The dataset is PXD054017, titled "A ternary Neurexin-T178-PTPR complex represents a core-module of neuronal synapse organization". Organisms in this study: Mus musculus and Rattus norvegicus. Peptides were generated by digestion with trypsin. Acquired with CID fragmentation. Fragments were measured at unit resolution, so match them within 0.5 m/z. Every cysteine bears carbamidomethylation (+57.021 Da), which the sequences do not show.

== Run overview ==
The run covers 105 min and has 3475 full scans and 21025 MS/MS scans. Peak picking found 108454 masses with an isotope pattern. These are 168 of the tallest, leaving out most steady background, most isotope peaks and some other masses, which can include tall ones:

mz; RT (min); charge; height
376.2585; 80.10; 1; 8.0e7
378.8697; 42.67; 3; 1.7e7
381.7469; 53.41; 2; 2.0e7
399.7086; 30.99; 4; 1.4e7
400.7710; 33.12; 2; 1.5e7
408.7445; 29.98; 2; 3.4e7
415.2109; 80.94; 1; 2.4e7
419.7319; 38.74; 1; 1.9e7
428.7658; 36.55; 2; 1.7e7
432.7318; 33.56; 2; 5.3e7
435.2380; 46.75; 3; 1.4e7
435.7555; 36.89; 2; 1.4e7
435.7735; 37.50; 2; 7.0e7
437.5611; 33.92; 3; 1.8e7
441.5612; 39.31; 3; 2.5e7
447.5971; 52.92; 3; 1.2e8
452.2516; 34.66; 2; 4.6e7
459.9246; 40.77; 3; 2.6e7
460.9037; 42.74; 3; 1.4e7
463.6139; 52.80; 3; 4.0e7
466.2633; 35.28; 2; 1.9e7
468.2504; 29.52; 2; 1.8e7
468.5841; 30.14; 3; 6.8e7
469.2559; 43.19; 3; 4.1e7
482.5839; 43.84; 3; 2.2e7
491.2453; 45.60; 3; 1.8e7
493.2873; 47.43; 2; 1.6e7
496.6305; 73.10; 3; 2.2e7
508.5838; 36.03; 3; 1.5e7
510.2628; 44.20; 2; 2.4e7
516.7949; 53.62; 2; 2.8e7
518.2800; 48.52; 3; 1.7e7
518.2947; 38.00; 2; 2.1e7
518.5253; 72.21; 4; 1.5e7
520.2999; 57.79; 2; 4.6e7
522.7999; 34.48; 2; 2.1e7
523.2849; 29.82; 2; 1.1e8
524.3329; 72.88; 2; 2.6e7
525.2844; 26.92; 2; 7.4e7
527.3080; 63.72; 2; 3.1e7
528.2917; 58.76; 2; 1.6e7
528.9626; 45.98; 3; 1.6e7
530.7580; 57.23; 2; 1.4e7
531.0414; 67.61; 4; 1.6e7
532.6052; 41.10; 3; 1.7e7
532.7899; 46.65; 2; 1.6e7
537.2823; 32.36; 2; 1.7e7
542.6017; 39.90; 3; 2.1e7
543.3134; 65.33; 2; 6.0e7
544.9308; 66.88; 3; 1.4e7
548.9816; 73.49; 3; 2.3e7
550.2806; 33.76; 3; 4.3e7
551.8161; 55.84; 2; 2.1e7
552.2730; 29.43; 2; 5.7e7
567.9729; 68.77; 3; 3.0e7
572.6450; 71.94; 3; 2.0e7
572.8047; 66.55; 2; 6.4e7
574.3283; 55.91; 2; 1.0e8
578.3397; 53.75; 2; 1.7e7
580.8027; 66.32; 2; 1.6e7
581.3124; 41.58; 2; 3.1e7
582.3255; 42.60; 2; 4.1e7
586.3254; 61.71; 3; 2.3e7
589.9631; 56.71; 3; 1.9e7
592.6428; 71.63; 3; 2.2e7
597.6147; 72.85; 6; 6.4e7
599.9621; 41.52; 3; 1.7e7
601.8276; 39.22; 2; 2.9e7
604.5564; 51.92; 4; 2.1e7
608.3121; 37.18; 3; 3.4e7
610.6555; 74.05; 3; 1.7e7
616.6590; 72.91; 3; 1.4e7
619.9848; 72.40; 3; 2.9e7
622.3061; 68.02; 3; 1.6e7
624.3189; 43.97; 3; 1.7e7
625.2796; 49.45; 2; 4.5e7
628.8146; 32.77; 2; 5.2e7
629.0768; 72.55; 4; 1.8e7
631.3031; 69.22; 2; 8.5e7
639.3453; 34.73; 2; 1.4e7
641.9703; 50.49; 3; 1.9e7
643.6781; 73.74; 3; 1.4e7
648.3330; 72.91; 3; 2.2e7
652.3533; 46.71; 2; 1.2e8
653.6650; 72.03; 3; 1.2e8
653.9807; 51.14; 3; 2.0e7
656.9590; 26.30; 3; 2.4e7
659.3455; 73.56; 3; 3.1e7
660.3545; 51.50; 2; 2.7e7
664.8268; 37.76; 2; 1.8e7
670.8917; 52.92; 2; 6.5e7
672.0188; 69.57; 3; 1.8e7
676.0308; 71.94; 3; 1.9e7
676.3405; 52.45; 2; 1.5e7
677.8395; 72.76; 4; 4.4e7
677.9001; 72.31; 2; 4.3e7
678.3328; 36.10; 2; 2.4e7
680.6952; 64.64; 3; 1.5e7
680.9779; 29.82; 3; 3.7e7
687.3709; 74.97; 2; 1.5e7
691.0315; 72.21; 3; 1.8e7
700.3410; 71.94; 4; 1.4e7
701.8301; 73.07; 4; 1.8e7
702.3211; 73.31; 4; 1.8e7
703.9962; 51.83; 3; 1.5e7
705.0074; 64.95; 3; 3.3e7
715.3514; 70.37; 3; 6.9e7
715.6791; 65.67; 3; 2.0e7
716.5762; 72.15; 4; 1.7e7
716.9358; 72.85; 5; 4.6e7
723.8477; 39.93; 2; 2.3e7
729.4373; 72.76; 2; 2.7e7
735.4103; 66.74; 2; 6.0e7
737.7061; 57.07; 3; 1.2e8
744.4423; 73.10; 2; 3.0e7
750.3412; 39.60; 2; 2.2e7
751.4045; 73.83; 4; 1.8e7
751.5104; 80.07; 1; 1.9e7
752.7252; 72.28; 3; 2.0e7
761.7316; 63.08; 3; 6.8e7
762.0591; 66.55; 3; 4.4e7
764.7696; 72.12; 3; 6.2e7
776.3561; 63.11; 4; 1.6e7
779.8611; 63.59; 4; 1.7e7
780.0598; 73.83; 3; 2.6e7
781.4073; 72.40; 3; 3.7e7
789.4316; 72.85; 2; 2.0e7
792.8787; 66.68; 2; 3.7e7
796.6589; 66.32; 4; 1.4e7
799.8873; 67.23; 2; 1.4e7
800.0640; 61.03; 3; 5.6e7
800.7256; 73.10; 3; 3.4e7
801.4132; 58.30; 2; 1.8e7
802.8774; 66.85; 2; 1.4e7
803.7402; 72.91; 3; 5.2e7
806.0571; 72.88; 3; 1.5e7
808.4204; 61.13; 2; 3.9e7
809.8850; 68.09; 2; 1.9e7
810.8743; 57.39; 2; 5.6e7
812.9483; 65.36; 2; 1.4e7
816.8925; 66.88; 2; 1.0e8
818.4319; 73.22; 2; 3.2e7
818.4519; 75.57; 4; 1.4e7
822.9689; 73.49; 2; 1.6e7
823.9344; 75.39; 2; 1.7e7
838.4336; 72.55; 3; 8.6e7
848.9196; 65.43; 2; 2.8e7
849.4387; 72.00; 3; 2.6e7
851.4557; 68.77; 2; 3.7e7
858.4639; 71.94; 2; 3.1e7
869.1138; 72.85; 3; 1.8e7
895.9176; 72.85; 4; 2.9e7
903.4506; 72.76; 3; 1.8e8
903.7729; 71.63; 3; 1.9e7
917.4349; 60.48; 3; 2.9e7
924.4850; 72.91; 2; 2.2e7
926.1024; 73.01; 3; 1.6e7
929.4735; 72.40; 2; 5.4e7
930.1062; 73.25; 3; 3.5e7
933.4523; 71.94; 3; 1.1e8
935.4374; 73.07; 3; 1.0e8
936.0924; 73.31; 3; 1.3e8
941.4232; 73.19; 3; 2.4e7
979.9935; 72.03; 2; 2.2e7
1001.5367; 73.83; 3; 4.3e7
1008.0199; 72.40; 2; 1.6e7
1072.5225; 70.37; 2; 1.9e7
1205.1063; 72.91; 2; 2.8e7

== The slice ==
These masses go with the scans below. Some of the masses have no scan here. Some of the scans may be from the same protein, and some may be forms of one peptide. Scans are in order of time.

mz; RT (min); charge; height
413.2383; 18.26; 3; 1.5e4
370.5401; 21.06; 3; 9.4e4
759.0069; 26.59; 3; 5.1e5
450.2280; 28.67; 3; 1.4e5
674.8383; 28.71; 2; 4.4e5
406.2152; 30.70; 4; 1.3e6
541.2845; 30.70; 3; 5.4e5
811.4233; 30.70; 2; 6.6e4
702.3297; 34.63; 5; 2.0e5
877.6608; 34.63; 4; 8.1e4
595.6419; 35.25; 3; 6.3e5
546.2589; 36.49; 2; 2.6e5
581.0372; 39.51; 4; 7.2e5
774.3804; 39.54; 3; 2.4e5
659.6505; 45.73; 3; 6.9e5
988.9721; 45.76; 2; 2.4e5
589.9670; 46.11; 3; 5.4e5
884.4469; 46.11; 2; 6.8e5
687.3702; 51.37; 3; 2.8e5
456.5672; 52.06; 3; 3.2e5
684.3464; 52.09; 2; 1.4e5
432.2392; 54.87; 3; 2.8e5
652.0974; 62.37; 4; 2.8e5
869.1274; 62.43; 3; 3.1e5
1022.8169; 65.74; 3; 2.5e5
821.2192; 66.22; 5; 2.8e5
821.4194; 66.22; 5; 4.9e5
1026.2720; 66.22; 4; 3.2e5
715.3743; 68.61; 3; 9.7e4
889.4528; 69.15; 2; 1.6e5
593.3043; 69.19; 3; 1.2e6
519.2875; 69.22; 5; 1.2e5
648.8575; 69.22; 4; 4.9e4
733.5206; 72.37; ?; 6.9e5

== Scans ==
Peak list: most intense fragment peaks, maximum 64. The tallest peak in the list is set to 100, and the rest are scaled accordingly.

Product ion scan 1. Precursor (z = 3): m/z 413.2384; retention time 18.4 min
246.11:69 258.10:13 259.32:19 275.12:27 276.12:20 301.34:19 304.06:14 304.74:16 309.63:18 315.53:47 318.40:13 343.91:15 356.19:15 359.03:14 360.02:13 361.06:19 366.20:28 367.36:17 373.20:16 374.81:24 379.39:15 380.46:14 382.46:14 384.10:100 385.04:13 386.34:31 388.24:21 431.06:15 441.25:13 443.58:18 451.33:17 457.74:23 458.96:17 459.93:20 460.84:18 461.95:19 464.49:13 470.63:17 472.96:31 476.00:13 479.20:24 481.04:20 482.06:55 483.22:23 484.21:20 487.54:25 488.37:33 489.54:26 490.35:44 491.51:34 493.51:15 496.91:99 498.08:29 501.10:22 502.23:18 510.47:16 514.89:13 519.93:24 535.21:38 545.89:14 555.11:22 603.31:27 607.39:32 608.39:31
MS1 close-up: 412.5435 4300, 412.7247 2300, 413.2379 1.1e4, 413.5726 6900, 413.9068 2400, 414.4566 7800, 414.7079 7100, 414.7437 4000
Candidate sequences: {"KKHQLLEDAR": 0.99}
Labelled peaks: 496.91 b8++; 246.11 y2; 490.35 y4; 603.31 y5; 374.81 b6++; 361.06 y3; 318.40 b5++

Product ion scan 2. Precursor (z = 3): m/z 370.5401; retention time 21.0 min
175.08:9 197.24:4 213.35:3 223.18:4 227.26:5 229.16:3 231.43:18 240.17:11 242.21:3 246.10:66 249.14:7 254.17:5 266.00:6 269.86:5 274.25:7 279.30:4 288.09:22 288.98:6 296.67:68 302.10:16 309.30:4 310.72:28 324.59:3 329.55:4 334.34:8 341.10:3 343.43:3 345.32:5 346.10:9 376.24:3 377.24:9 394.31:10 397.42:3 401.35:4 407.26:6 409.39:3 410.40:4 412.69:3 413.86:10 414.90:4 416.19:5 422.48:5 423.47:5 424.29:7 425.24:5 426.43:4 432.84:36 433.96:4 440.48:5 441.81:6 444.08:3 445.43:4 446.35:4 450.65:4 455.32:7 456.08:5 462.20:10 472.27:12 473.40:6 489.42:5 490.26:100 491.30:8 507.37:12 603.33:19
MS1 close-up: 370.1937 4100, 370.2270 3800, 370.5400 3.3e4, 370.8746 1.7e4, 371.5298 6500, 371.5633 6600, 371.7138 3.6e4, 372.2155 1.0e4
Relative to scan 1, the neutral mass is about 128.09 Da lighter. Shared peaks include scan 1's y2, y4 and y5. Shifted by that mass, divided by the ion's charge: that scan's b6++ to 310.72 (b5++ here), b8++ to 432.84 (b7++ here).
Candidate sequences: {"KHQLLEDAR": 0.99}
Labelled peaks: 490.26 y4; 246.10 y2; 432.84 b7++; 310.72 b5++; 603.33 y5; 302.10 y5++ or b5-H2O++; 507.37 b4; 413.86 y7-H2O++; 394.31 b3; 175.08 y1; 377.24 b3-NH3

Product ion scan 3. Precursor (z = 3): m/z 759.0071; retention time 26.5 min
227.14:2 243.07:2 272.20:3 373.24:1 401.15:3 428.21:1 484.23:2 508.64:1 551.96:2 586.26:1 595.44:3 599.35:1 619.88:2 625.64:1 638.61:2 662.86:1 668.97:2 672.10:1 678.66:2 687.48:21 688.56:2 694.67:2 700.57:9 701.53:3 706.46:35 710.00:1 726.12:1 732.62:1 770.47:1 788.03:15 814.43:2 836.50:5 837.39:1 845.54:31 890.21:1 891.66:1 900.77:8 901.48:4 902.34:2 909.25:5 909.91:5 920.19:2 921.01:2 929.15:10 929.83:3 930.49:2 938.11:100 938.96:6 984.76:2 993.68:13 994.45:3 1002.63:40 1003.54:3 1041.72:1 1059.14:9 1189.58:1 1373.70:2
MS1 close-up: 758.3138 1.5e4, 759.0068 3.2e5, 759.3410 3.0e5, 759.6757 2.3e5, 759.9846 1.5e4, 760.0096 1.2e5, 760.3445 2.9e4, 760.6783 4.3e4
Candidate sequences: {"SALEGQDSNPSSSNSSQDSLHK": 0.99}
Labelled peaks: 938.11 y18++; 1002.63 y19++; 706.46 y20+++; 845.54 y16++; 687.48 y13++; 788.03 y15++; 993.68 y19-H2O++; 929.15 y18-H2O++; 1059.14 y20++; 700.57 y20-H2O+++; 836.50 y16-H2O++; 909.25 y17++; 901.48 y8; 272.20 b3; 401.15 b4; 595.44 y11++; 1373.70 y13; 668.97 y19+++; 1189.58 y11

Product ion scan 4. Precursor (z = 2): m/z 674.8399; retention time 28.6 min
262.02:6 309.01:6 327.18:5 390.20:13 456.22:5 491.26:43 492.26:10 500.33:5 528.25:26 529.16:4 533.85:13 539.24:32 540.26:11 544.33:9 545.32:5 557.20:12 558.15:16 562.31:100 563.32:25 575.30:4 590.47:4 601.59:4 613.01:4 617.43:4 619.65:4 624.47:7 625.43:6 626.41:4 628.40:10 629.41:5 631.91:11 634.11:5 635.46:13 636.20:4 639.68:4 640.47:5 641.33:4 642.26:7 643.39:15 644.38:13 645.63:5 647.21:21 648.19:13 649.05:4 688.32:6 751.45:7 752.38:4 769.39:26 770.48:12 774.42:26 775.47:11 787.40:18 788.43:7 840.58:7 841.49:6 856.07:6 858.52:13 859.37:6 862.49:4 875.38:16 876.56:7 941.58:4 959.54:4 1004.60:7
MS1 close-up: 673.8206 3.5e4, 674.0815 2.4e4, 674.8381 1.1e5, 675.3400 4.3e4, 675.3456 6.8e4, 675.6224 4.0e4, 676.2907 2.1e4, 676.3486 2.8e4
Candidate sequences: {"ESQETLVATQSR": 0.99}
Labelled peaks: 562.31 y5; 491.26 y4; 769.39 b7-H2O; 774.42 y7; 563.32 y5 isotope; 787.40 b7; 558.15 b5-NH3; 875.38 y8; 643.39 y6-H2O; 858.52 b8 or y8-NH3; 390.20 y3; 557.20 b5-H2O; 770.48 b7-H2O isotope; 775.47 y7 isotope; 492.26 y4 isotope; 544.33 y5-H2O; 876.56 y8 isotope; 788.43 b7 isotope; 1004.60 y9; 262.02 y2; 688.32 b6; 327.18 b3-H2O; 456.22 b4-H2O; 575.30 b5; 959.54 b9

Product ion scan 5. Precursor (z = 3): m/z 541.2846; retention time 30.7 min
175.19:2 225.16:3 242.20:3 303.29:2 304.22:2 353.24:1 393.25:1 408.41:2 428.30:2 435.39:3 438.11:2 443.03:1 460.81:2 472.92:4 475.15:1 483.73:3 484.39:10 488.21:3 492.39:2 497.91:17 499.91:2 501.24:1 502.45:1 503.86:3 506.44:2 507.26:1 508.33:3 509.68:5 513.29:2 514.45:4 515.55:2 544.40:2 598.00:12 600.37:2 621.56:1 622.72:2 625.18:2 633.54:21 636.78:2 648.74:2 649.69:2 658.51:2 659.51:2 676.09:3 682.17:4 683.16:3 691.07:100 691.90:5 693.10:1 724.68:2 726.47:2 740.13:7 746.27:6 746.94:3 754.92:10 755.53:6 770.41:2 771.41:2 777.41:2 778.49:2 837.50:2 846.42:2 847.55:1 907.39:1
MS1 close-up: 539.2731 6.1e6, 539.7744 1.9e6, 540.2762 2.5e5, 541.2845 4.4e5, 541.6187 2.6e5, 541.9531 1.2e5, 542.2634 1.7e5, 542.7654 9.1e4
Candidate sequences: {"LQDALHERDQLQR": 0.99}
Labelled peaks: 691.07 y11++; 633.54 y10++; 598.00 y9++; 754.92 y12++; 472.92 y7++; 242.20 b2; 225.16 b2-NH3; 303.29 y2; 544.40 y4; 408.41 y6++

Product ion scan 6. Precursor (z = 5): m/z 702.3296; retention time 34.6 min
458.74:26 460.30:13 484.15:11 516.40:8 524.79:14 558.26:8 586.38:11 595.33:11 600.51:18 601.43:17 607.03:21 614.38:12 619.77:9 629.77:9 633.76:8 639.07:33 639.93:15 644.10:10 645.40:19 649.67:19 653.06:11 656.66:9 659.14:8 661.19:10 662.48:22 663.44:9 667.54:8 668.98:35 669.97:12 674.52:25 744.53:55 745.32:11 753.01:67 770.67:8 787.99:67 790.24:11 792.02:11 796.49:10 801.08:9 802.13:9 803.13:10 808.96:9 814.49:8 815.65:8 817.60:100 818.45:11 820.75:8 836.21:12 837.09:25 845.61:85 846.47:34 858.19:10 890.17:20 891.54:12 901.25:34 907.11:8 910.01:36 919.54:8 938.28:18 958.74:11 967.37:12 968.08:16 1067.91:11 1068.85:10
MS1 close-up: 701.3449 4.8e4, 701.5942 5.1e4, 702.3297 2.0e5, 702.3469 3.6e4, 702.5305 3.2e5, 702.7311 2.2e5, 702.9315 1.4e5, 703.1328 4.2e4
Against scan 3, this peptide measures about 1232.61 Da heavier. Recurring here: that scan's y8, y15++ and y19+++.
Candidate sequences: {"LGHPGLSQEEGKSALEGQDSNPSSSNSSQDSLHK": 0.99}
Labelled peaks: 817.60 b16++; 845.61 y16++ or b17++; 787.99 y15++; 753.01 b15++; 744.53 y14++; 668.98 y19+++; 901.25 y8; 639.07 y12++; 662.48 b7; 524.79 b10++; 460.30 b9++; 1067.91 b21++ or y31+++; 484.15 y4; 663.44 b7 isotope; 919.54 b9; 814.49 y7

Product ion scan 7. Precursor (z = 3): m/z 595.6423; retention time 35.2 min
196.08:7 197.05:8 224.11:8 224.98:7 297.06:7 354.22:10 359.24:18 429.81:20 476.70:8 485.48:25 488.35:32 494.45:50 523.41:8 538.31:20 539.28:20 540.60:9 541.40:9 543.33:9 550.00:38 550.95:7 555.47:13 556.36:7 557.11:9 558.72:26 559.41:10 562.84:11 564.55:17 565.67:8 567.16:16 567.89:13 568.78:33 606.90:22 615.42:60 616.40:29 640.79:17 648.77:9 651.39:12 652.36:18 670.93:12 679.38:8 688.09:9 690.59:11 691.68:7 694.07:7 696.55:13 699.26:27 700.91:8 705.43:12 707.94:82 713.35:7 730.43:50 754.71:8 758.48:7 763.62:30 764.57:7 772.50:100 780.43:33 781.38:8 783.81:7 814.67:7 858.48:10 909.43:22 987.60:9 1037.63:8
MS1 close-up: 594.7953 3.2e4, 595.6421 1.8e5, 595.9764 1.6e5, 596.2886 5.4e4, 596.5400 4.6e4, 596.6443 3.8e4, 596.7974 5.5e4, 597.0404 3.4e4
Candidate sequences: {"QLEGQLEEKNQELAR": 0.99}
Labelled peaks: 772.50 y13++; 707.94 y12++; 615.42 y10++; 730.43 y6; 494.45 y8++; 550.00 y9-H2O++; 780.43 b7-H2O; 488.35 y4; 763.62 y13-H2O++; 558.72 y9++; 485.48 y8-H2O++; 909.43 b8-H2O; 538.31 b5-H2O; 429.81 y7++; 652.36 b6-NH3; 359.24 y3; 651.39 b6-H2O; 354.22 b3-NH3; 858.48 y7; 987.60 y8; 781.38 b7-H2O isotope; 679.38 y11++; 224.11 b2-H2O; 1037.63 b9-H2O; 713.35 y6-NH3

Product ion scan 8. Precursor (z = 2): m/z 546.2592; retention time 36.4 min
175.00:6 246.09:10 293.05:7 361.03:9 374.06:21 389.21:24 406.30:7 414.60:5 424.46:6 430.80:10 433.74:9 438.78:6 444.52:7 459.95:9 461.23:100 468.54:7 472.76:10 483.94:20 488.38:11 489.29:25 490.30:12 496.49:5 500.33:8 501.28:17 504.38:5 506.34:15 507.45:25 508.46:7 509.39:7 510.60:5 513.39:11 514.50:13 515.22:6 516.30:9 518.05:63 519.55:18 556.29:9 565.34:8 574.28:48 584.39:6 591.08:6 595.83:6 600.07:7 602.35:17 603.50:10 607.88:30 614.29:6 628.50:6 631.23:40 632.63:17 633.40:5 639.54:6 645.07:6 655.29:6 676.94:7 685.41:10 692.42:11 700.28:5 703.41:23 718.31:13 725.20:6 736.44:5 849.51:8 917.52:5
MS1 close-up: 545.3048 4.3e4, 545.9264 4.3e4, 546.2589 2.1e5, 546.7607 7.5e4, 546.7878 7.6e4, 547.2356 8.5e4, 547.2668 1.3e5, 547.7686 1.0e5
Candidate sequences: {"[Gln->pyro-Glu]-QNYELSQAR": 0.99}
Labelled peaks: 461.23 y4; 518.05 b4; 574.28 y5; 631.23 b5; 389.21 b3; 703.41 y6; 374.06 y3; 718.31 b6; 246.09 y2; 556.29 y5-H2O; 361.03 a3; 433.74 y7++; 614.29 b5-NH3; 175.00 y1; 700.28 b6-H2O

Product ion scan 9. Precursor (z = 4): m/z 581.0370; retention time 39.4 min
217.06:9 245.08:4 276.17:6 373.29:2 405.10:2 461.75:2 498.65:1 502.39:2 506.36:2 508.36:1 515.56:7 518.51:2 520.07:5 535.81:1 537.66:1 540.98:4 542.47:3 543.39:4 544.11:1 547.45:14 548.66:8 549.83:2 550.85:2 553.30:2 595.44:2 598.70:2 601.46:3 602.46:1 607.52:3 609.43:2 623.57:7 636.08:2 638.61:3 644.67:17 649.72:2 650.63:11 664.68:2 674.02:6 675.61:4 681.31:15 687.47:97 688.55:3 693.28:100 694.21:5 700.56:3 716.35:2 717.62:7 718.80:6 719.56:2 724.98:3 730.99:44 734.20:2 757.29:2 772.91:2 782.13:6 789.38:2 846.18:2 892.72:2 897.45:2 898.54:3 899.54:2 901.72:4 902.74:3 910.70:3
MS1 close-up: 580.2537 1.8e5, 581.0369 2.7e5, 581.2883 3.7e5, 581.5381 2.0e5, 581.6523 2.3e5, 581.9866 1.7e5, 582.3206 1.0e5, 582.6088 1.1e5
Candidate sequences: {"MIQEEKESTELRAEEIETR": 0.99}
Labelled peaks: 693.28 y17+++; 730.99 y18+++; 644.67 y16-H2O+++ or y16-NH3+++; 650.63 y16+++ or b11-H2O++; 217.06 a2; 717.62 y12++; 623.57 y10++; 674.02 y11++; 782.13 y13++; 276.17 y2; 245.08 b2; 910.70 y15++; 373.29 b3

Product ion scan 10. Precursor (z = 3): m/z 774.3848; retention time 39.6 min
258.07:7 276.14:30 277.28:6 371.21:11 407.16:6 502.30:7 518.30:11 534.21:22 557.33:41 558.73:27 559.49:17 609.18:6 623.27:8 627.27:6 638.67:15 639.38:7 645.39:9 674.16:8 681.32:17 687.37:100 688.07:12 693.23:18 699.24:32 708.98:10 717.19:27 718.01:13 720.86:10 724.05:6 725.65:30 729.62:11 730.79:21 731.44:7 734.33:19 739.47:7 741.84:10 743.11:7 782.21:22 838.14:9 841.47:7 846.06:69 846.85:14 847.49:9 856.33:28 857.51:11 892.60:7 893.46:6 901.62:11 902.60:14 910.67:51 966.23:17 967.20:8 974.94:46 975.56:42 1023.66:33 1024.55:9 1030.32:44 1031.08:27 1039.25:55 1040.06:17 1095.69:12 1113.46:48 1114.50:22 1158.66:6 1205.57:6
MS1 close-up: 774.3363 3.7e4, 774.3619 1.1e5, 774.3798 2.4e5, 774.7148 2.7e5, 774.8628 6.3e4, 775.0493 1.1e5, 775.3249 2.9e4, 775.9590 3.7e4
Same neutral mass as scan 9, in a different charge state and at about the same time. The peaks in common include that scan's y2, y10++, y11++, y12++, y13++, y15++, y17+++ and y18+++.
Candidate sequences: {"MIQEEKESTELRAEEIETR": 0.99}
Labelled peaks: 846.06 y14++; 1039.25 y17++; 910.67 y15++; 974.94 y16++; 1023.66 b17++; 276.14 y2; 717.19 y12++; 782.21 y13++; 730.79 y18+++; 693.23 y17+++; 902.60 b15++; 1095.69 y18++; 901.62 y15-H2O++; 518.30 y4; 838.14 b14++; 847.49 y7; 674.16 y11++; 623.27 y10++; 731.44 a6; 258.07 y2-H2O; 1205.57 b10

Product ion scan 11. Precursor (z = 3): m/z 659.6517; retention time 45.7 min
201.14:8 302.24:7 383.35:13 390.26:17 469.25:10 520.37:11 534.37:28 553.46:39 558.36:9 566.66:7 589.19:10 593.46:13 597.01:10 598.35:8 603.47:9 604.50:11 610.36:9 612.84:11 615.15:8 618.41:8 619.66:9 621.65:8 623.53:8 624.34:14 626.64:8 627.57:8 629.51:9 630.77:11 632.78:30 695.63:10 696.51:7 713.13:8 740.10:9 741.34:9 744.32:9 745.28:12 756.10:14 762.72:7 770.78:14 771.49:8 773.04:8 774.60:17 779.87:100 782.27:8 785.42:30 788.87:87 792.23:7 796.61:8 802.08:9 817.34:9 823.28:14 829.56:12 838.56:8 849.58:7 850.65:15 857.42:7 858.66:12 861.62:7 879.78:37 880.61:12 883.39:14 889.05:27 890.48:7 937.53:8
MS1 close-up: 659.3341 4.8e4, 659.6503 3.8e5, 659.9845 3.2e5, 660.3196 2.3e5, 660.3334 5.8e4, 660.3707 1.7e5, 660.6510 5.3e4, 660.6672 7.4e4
Candidate sequences: {"TVTVPMYSSQTQTYGASR": 0.99}
Labelled peaks: 779.87 y14-H2O++; 788.87 y14++; 553.46 y5; 785.42 b14-H2O++; 889.05 y16++; 390.26 y4; 823.28 b15++; 883.39 y8; 383.35 b4-H2O; 593.46 y11++; 858.66 b16++; 629.51 b6; 713.13 b13++; 598.35 b11++; 838.56 y15++; 201.14 b2; 849.58 b16-H2O++; 861.62 b8-H2O; 302.24 b3

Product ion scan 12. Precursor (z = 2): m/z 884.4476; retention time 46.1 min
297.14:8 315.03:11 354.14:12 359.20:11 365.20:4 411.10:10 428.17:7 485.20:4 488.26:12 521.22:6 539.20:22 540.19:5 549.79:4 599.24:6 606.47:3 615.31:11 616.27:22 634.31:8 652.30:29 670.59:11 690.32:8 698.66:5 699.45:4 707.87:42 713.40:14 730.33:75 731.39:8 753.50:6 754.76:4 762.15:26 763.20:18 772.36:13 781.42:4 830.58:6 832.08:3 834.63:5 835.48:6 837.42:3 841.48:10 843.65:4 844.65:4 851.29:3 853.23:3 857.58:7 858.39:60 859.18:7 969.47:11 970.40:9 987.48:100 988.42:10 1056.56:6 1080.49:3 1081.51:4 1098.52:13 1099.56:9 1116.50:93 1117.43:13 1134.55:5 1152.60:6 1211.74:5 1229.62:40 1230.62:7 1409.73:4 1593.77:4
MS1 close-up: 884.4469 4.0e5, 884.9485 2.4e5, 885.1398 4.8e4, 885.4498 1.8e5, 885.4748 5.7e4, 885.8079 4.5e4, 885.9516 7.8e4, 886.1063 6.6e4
Against scan 7, this peptide measures about 17.02 Da lighter. Recurring here: scan 7's y3, y4, y6, y7, y8, y10++, y12++ and y13++.
Candidate sequences: {"[Gln->pyro-Glu]-QLEGQLEEKNQELAR": 0.99}
Labelled peaks: 987.48 y8; 1116.50 y9; 730.33 y6; 858.39 y7; 707.87 y12++; 1229.62 y10; 652.30 b6; 616.27 y5; 539.20 b5; 713.40 y6-NH3; 1098.52 y9-H2O; 772.36 y13++; 1117.43 y9 isotope; 354.14 b3; 488.26 y4; 359.20 y3; 615.31 y10++; 670.59 y11-H2O++; 969.47 y8-H2O; 988.42 y8 isotope; 411.10 b4; 841.48 y7-NH3; 1099.56 y9-H2O isotope; 634.31 b6-H2O; 731.39 y6 isotope; 1230.62 y10 isotope; 1152.60 b10; 521.22 b5-H2O; 599.24 y5-NH3; 1134.55 b10-H2O; 1211.74 y10-H2O; 540.19 b5 isotope; 1409.73 b12; 1593.77 b14; 781.42 b7; 485.20 y8-H2O++; 549.79 y9-H2O++

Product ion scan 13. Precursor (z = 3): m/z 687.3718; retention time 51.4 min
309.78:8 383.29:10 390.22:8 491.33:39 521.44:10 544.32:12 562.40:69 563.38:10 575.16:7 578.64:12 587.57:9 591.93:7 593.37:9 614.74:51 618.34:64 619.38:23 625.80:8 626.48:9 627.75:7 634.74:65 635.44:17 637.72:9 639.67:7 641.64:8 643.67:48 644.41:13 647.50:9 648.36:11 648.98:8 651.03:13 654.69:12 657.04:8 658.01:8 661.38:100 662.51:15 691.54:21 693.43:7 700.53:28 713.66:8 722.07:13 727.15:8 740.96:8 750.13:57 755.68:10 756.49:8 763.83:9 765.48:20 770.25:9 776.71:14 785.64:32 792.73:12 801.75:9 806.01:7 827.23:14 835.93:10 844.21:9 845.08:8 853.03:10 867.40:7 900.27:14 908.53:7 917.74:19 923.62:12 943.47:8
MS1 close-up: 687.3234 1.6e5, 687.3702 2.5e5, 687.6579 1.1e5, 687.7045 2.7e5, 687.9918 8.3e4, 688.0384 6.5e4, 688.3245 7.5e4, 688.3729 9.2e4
Relative to scan 4, this peptide measures about 711.43 Da heavier. Recurring here: scan 4's y3, y4 and y5.
Candidate sequences: {"LLESLRESQETLVATQSR": 0.99}
Labelled peaks: 661.38 y6; 562.40 y5; 750.13 b13++; 643.67 b11++; 491.33 y4; 785.64 b14++; 700.53 b12++; 917.74 y16++; 662.51 y6 isotope; 900.27 b16++; 544.32 y5-H2O; 835.93 b15++; 563.38 y5 isotope; 853.03 y15++; 593.37 b10++; 943.47 b17++; 390.22 y3; 908.53 y16-H2O++

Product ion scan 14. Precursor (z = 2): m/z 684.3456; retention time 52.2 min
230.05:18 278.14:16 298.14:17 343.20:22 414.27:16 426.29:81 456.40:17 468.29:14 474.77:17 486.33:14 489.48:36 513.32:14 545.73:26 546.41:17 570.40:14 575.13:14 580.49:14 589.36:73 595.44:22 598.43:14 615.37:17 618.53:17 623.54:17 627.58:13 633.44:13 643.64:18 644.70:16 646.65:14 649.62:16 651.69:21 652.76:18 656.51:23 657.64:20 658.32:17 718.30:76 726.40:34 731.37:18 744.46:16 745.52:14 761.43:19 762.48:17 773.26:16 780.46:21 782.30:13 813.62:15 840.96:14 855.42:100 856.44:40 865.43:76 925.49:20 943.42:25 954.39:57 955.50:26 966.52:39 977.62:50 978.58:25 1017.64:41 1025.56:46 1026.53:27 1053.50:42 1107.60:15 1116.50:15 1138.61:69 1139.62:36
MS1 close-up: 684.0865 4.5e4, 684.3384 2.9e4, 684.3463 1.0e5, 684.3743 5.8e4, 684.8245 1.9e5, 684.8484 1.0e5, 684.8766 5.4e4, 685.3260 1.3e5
Candidate sequences: {"TQLAVEMYDVAK": 0.99}
Labelled peaks: 855.42 y7; 1138.61 y10; 954.39 y8; 1025.56 y9; 856.44 y7 isotope; 1139.62 y10 isotope; 726.40 y6; 1026.53 y9 isotope; 955.50 y8 isotope; 343.20 b3; 595.44 y5; 230.05 b2; 414.27 b4; 513.32 b5

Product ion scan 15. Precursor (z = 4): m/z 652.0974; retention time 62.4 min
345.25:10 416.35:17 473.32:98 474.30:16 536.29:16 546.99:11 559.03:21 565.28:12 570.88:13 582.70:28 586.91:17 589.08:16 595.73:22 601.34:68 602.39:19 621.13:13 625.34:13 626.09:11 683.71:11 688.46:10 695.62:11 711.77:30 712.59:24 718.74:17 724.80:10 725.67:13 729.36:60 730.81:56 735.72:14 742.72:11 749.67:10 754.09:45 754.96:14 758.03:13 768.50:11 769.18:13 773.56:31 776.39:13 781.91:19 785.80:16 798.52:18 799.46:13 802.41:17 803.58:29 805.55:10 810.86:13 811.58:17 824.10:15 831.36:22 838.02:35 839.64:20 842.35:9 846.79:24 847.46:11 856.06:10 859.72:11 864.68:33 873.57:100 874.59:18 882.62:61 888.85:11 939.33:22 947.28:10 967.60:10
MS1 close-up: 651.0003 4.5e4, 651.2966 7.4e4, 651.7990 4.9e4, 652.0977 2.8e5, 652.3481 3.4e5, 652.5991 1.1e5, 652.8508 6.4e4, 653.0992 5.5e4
Candidate sequences: {"VTTLEEQLAGAHQQVSALQQGAGIR": 0.99}
Labelled peaks: 873.57 b17-H2O++; 473.32 y5; 601.34 y6; 882.62 b17++; 729.36 y7; 754.09 b14++; 803.58 b15++; 846.79 y17++ or b16++; 939.33 b18++; 602.39 y6 isotope; 416.35 y4; 474.30 y5 isotope; 810.86 y16++; 345.25 y3; 842.35 y8

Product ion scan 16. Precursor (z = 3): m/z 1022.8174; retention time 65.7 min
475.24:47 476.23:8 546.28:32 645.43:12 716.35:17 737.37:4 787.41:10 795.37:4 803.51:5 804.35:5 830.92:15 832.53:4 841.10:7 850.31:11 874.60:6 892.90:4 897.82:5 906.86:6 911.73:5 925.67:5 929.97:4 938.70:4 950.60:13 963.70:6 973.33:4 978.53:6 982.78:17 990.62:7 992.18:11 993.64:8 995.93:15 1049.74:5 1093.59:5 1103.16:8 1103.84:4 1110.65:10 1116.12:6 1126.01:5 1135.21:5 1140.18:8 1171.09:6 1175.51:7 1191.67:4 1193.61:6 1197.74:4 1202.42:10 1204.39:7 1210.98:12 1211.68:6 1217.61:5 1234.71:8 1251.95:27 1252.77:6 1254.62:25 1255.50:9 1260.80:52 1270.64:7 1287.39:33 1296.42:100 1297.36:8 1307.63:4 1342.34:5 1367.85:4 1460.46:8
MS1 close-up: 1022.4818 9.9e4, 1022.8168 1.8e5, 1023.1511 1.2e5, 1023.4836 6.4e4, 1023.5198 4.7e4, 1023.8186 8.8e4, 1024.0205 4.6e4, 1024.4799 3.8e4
Candidate sequences: {"SFSGFSISQSKENLDALGSCYAAVAPCAK via the M+1 peak": 0.90}
Labelled peaks: 1296.42 b25++; 1260.80 b24++; 475.24 y4; 1287.39 b25-H2O++; 546.28 y5; 1251.95 b24-H2O++ or b24-NH3++; 1254.62 y12; 716.35 y7; 950.60 y9; 1210.98 b23++; 645.43 y6; 850.31 b16++; 787.41 y8; 1202.42 b23-H2O++ or b23-NH3++; 1110.65 y10; 1255.50 y12 isotope; 1460.46 b28++; 476.23 y4 isotope; 1140.18 b21++; 1175.51 b22++; 1270.64 y24++; 978.53 b19++; 1093.59 y10-NH3; 795.37 b8-H2O

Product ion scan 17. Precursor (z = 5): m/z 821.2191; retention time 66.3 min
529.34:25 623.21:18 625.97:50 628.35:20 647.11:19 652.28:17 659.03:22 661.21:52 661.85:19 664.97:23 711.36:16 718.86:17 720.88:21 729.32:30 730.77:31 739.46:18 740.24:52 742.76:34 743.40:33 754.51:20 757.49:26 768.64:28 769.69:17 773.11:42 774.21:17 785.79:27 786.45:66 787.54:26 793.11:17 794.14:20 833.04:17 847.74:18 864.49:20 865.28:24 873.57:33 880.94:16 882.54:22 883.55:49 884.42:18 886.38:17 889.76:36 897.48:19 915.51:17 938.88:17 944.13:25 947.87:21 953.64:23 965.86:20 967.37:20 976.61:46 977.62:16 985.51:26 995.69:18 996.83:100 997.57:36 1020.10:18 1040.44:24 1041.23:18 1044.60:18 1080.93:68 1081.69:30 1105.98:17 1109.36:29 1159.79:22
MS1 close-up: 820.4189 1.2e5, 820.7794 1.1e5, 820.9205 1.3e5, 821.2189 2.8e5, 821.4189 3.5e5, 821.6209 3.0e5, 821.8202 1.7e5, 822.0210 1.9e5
Candidate sequences: {"VTTLEEQLAGAHQQVSALQQGAGIRDGVAEEEGTVDLGPK": 0.90}
Labelled peaks: 786.45 y8; 625.97 b12++; 742.76 y22+++; 729.32 y7; 985.51 b9 or y20++; 787.54 y8 isotope; 529.34 y5; 882.54 b17++; 1159.79 b23++; 628.35 y6; 897.48 b8-NH3 or y9-H2O; 1044.60 y10; 915.51 y9; 711.36 y7-H2O

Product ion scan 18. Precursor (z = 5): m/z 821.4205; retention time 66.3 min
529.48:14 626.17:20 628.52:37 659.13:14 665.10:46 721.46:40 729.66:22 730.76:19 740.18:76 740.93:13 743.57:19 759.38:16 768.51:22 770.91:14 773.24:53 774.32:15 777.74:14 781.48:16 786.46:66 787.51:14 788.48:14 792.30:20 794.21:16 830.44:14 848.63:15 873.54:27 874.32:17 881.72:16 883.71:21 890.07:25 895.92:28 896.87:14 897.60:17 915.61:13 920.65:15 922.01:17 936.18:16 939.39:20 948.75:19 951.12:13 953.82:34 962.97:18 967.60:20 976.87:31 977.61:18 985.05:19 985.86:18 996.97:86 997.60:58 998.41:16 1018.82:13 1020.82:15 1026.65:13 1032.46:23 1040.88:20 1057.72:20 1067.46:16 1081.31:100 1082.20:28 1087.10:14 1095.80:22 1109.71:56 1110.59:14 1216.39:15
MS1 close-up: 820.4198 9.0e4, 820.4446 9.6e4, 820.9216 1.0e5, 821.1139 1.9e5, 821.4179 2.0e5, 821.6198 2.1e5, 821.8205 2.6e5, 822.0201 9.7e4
Candidate sequences: {"VTTLEEQLAGAHQQVSALQQGAGIRDGVAEEEGTVDLGPK via the M+1 peak": 0.85}
Labelled peaks: 786.46 y8; 997.60 y29+++; 628.52 y6; 953.82 b28+++; 729.66 y7; 768.51 y8-H2O; 1095.80 b21++ or b11-H2O; 967.60 b9-H2O; 626.17 b12++; 939.39 b18++; 897.60 b8-NH3 or y9-H2O; 1067.46 b20++; 1216.39 b24++; 529.48 y5; 787.51 y8 isotope; 915.61 y9; 1026.65 y10-H2O

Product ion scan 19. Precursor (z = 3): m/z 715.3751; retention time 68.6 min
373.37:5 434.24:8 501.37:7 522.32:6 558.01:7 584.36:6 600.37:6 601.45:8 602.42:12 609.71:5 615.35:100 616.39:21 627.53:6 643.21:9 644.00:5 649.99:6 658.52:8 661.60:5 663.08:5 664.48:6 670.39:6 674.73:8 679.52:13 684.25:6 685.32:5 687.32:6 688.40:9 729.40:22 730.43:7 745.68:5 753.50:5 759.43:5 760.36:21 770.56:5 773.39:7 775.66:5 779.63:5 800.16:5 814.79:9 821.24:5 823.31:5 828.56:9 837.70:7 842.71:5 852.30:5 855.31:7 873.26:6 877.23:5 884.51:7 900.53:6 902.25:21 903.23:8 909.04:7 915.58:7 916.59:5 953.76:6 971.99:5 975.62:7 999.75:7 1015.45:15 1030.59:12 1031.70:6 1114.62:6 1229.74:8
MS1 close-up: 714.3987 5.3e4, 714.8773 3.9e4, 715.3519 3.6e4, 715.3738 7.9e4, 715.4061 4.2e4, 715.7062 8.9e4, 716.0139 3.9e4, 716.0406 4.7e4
Candidate sequences: {"QETEQLVSNLKEENT[Formyl]LLK": 0.45, "QETEQLVSNLK[Formyl]EENTLLK": 0.05, "HVHLNQPKCTLGGSPGNVTK": 0.05, "QETEQLVSNLKEENTLLK[Formyl]": 0.05}
Labelled peaks for the first candidate: 615.35 y10++; 729.40 b6; 828.56 b7; 1229.74 y10; 915.58 b8; 730.43 b6 isotope; 916.59 b8 isotope

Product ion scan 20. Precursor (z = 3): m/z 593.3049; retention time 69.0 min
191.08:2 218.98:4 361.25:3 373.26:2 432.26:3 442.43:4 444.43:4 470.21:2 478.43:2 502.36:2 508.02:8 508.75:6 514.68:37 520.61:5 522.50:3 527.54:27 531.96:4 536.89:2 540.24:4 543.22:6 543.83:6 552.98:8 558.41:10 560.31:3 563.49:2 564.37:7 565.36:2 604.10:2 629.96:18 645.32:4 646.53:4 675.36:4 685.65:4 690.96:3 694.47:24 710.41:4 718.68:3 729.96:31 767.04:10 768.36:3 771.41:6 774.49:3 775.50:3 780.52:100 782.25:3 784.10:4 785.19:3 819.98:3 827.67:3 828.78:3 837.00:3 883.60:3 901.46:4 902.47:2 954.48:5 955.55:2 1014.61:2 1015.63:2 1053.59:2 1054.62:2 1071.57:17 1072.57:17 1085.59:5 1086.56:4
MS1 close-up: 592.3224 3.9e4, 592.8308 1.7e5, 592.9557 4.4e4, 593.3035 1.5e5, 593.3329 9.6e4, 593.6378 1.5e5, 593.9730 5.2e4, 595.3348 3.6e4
Candidate sequences: {"SMTAELEELVDKASVR": 0.99}
Labelled peaks: 780.52 y14++; 514.68 y14-H2O+++; 729.96 y13++; 694.47 y12++; 629.96 y11++; 558.41 y15-H2O+++; 508.75 y9++; 218.98 b2; 675.36 y6; 444.43 y8++; 432.26 y4; 774.49 y7; 560.31 y5; 361.25 y3; 191.08 a2

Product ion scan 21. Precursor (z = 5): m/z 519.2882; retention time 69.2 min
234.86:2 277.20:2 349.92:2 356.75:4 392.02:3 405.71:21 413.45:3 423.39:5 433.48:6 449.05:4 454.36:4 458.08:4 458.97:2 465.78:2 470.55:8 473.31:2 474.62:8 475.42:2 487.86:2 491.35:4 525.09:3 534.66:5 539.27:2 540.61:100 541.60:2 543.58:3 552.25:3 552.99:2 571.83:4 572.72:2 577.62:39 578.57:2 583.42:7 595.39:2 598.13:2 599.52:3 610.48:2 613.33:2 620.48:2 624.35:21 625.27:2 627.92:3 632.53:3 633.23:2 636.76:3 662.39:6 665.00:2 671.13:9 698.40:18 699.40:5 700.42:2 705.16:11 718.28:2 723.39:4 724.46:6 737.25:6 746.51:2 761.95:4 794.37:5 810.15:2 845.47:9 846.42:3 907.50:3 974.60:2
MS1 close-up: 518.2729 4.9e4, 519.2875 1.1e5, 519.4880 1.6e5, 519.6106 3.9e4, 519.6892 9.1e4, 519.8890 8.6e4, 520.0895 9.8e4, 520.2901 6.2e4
Candidate sequences: {"VPLLCDFEPLHQHVLALHNLVK": 0.99}
Labelled peaks: 540.61 y14+++; 577.62 y15-H2O+++; 624.35 b16+++; 698.40 b6; 705.16 y12++; 671.13 y17+++; 845.47 b7; 583.42 b5; 699.40 b6 isotope; 423.39 b4; 723.39 y6; 907.50 y8; 846.42 b7 isotope; 473.31 y4

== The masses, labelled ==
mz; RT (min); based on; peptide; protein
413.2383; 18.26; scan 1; KKHQLLEDAR; Ppfia4
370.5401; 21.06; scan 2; KHQLLEDAR; Ppfia4
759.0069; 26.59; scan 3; SALEGQDSNPSSSNSSQDSLHK; Ppfia4
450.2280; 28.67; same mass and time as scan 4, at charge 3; ESQETLVATQSR; Ppfia4
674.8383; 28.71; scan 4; ESQETLVATQSR; Ppfia4
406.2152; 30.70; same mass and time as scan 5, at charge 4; LQDALHERDQLQR; Ppfia4
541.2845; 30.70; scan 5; LQDALHERDQLQR; Ppfia4
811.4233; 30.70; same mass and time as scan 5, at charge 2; LQDALHERDQLQR; Ppfia4
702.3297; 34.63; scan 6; LGHPGLSQEEGKSALEGQDSNPSSSNSSQDSLHK; Ppfia4
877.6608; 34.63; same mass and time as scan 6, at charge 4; LGHPGLSQEEGKSALEGQDSNPSSSNSSQDSLHK; Ppfia4
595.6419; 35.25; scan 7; QLEGQLEEKNQELAR; Ppfia4
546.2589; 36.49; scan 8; [Gln->pyro-Glu]-QNYELSQAR; Ppfia4
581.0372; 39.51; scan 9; MIQEEKESTELRAEEIETR; Ppfia4
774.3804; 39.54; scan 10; MIQEEKESTELRAEEIETR; Ppfia4
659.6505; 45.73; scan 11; TVTVPMYSSQTQTYGASR; Kcnq2 (or a close relative)
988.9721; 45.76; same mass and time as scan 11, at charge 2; TVTVPMYSSQTQTYGASR; Kcnq2 (or a close relative)
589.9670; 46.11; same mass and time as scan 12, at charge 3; [Gln->pyro-Glu]-QLEGQLEEKNQELAR; Ppfia4
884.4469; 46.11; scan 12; [Gln->pyro-Glu]-QLEGQLEEKNQELAR; Ppfia4
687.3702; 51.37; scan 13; LLESLRESQETLVATQSR; Ppfia4
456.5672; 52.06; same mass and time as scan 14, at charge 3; TQLAVEMYDVAK; Rb1cc1
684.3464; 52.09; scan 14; TQLAVEMYDVAK; Rb1cc1
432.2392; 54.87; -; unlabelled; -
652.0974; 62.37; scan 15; VTTLEEQLAGAHQQVSALQQGAGIR; Ppfia4
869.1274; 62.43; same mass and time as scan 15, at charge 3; VTTLEEQLAGAHQQVSALQQGAGIR; Ppfia4
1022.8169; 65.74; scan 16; SFSGFSISQSKENLDALGSCYAAVAPCAK via the M+1 peak; Kcnq2 (or a close relative)
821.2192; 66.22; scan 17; VTTLEEQLAGAHQQVSALQQGAGIRDGVAEEEGTVDLGPK; Ppfia4
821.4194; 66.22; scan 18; VTTLEEQLAGAHQQVSALQQGAGIRDGVAEEEGTVDLGPK via the M+1 peak; Ppfia4
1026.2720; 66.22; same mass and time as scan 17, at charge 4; VTTLEEQLAGAHQQVSALQQGAGIRDGVAEEEGTVDLGPK; Ppfia4
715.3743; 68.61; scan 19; QETEQLVSNLKEENT[Formyl]LLK (only a guess); Myo5a, if the peptide is right
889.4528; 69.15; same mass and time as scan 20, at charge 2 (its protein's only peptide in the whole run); SMTAELEELVDKASVR; Shank2 (or a close relative) (rests on one peptide)
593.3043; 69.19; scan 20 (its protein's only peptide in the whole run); SMTAELEELVDKASVR; Shank2 (or a close relative) (rests on one peptide)
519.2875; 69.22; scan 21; VPLLCDFEPLHQHVLALHNLVK; Rb1cc1
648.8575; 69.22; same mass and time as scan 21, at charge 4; VPLLCDFEPLHQHVLALHNLVK; Rb1cc1
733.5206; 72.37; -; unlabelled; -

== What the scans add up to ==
- Scans 1, 2, 3, 4, 5, 6, 7, 8, 9, 10, 12, 13, 15, 17 and 18: 12 peptides of Liprin-alpha 4 (Ppfia4, B8QI36, Mus musculus). These scans cover residues 40-70, 179-218, 238-246, 394-408, 590-608, 714-747 and 811-820 of its 1187 residues.
- Scans 11 and 16: 2 peptides of Isoform 12 of Potassium voltage-gated channel subfamily KQT member 2 (Kcnq2, Q9Z351-12, Mus musculus). These scans cover residues 366-383 and 799-827 of its 870 residues. Each could also come from a close relative.
- Scans 14 and 21: 2 peptides of RB1-inducible coiled-coil protein 1 (Rb1cc1, Q9ESK9, Mus musculus). These scans cover residues 119-130 and 598-619 of its 1588 residues.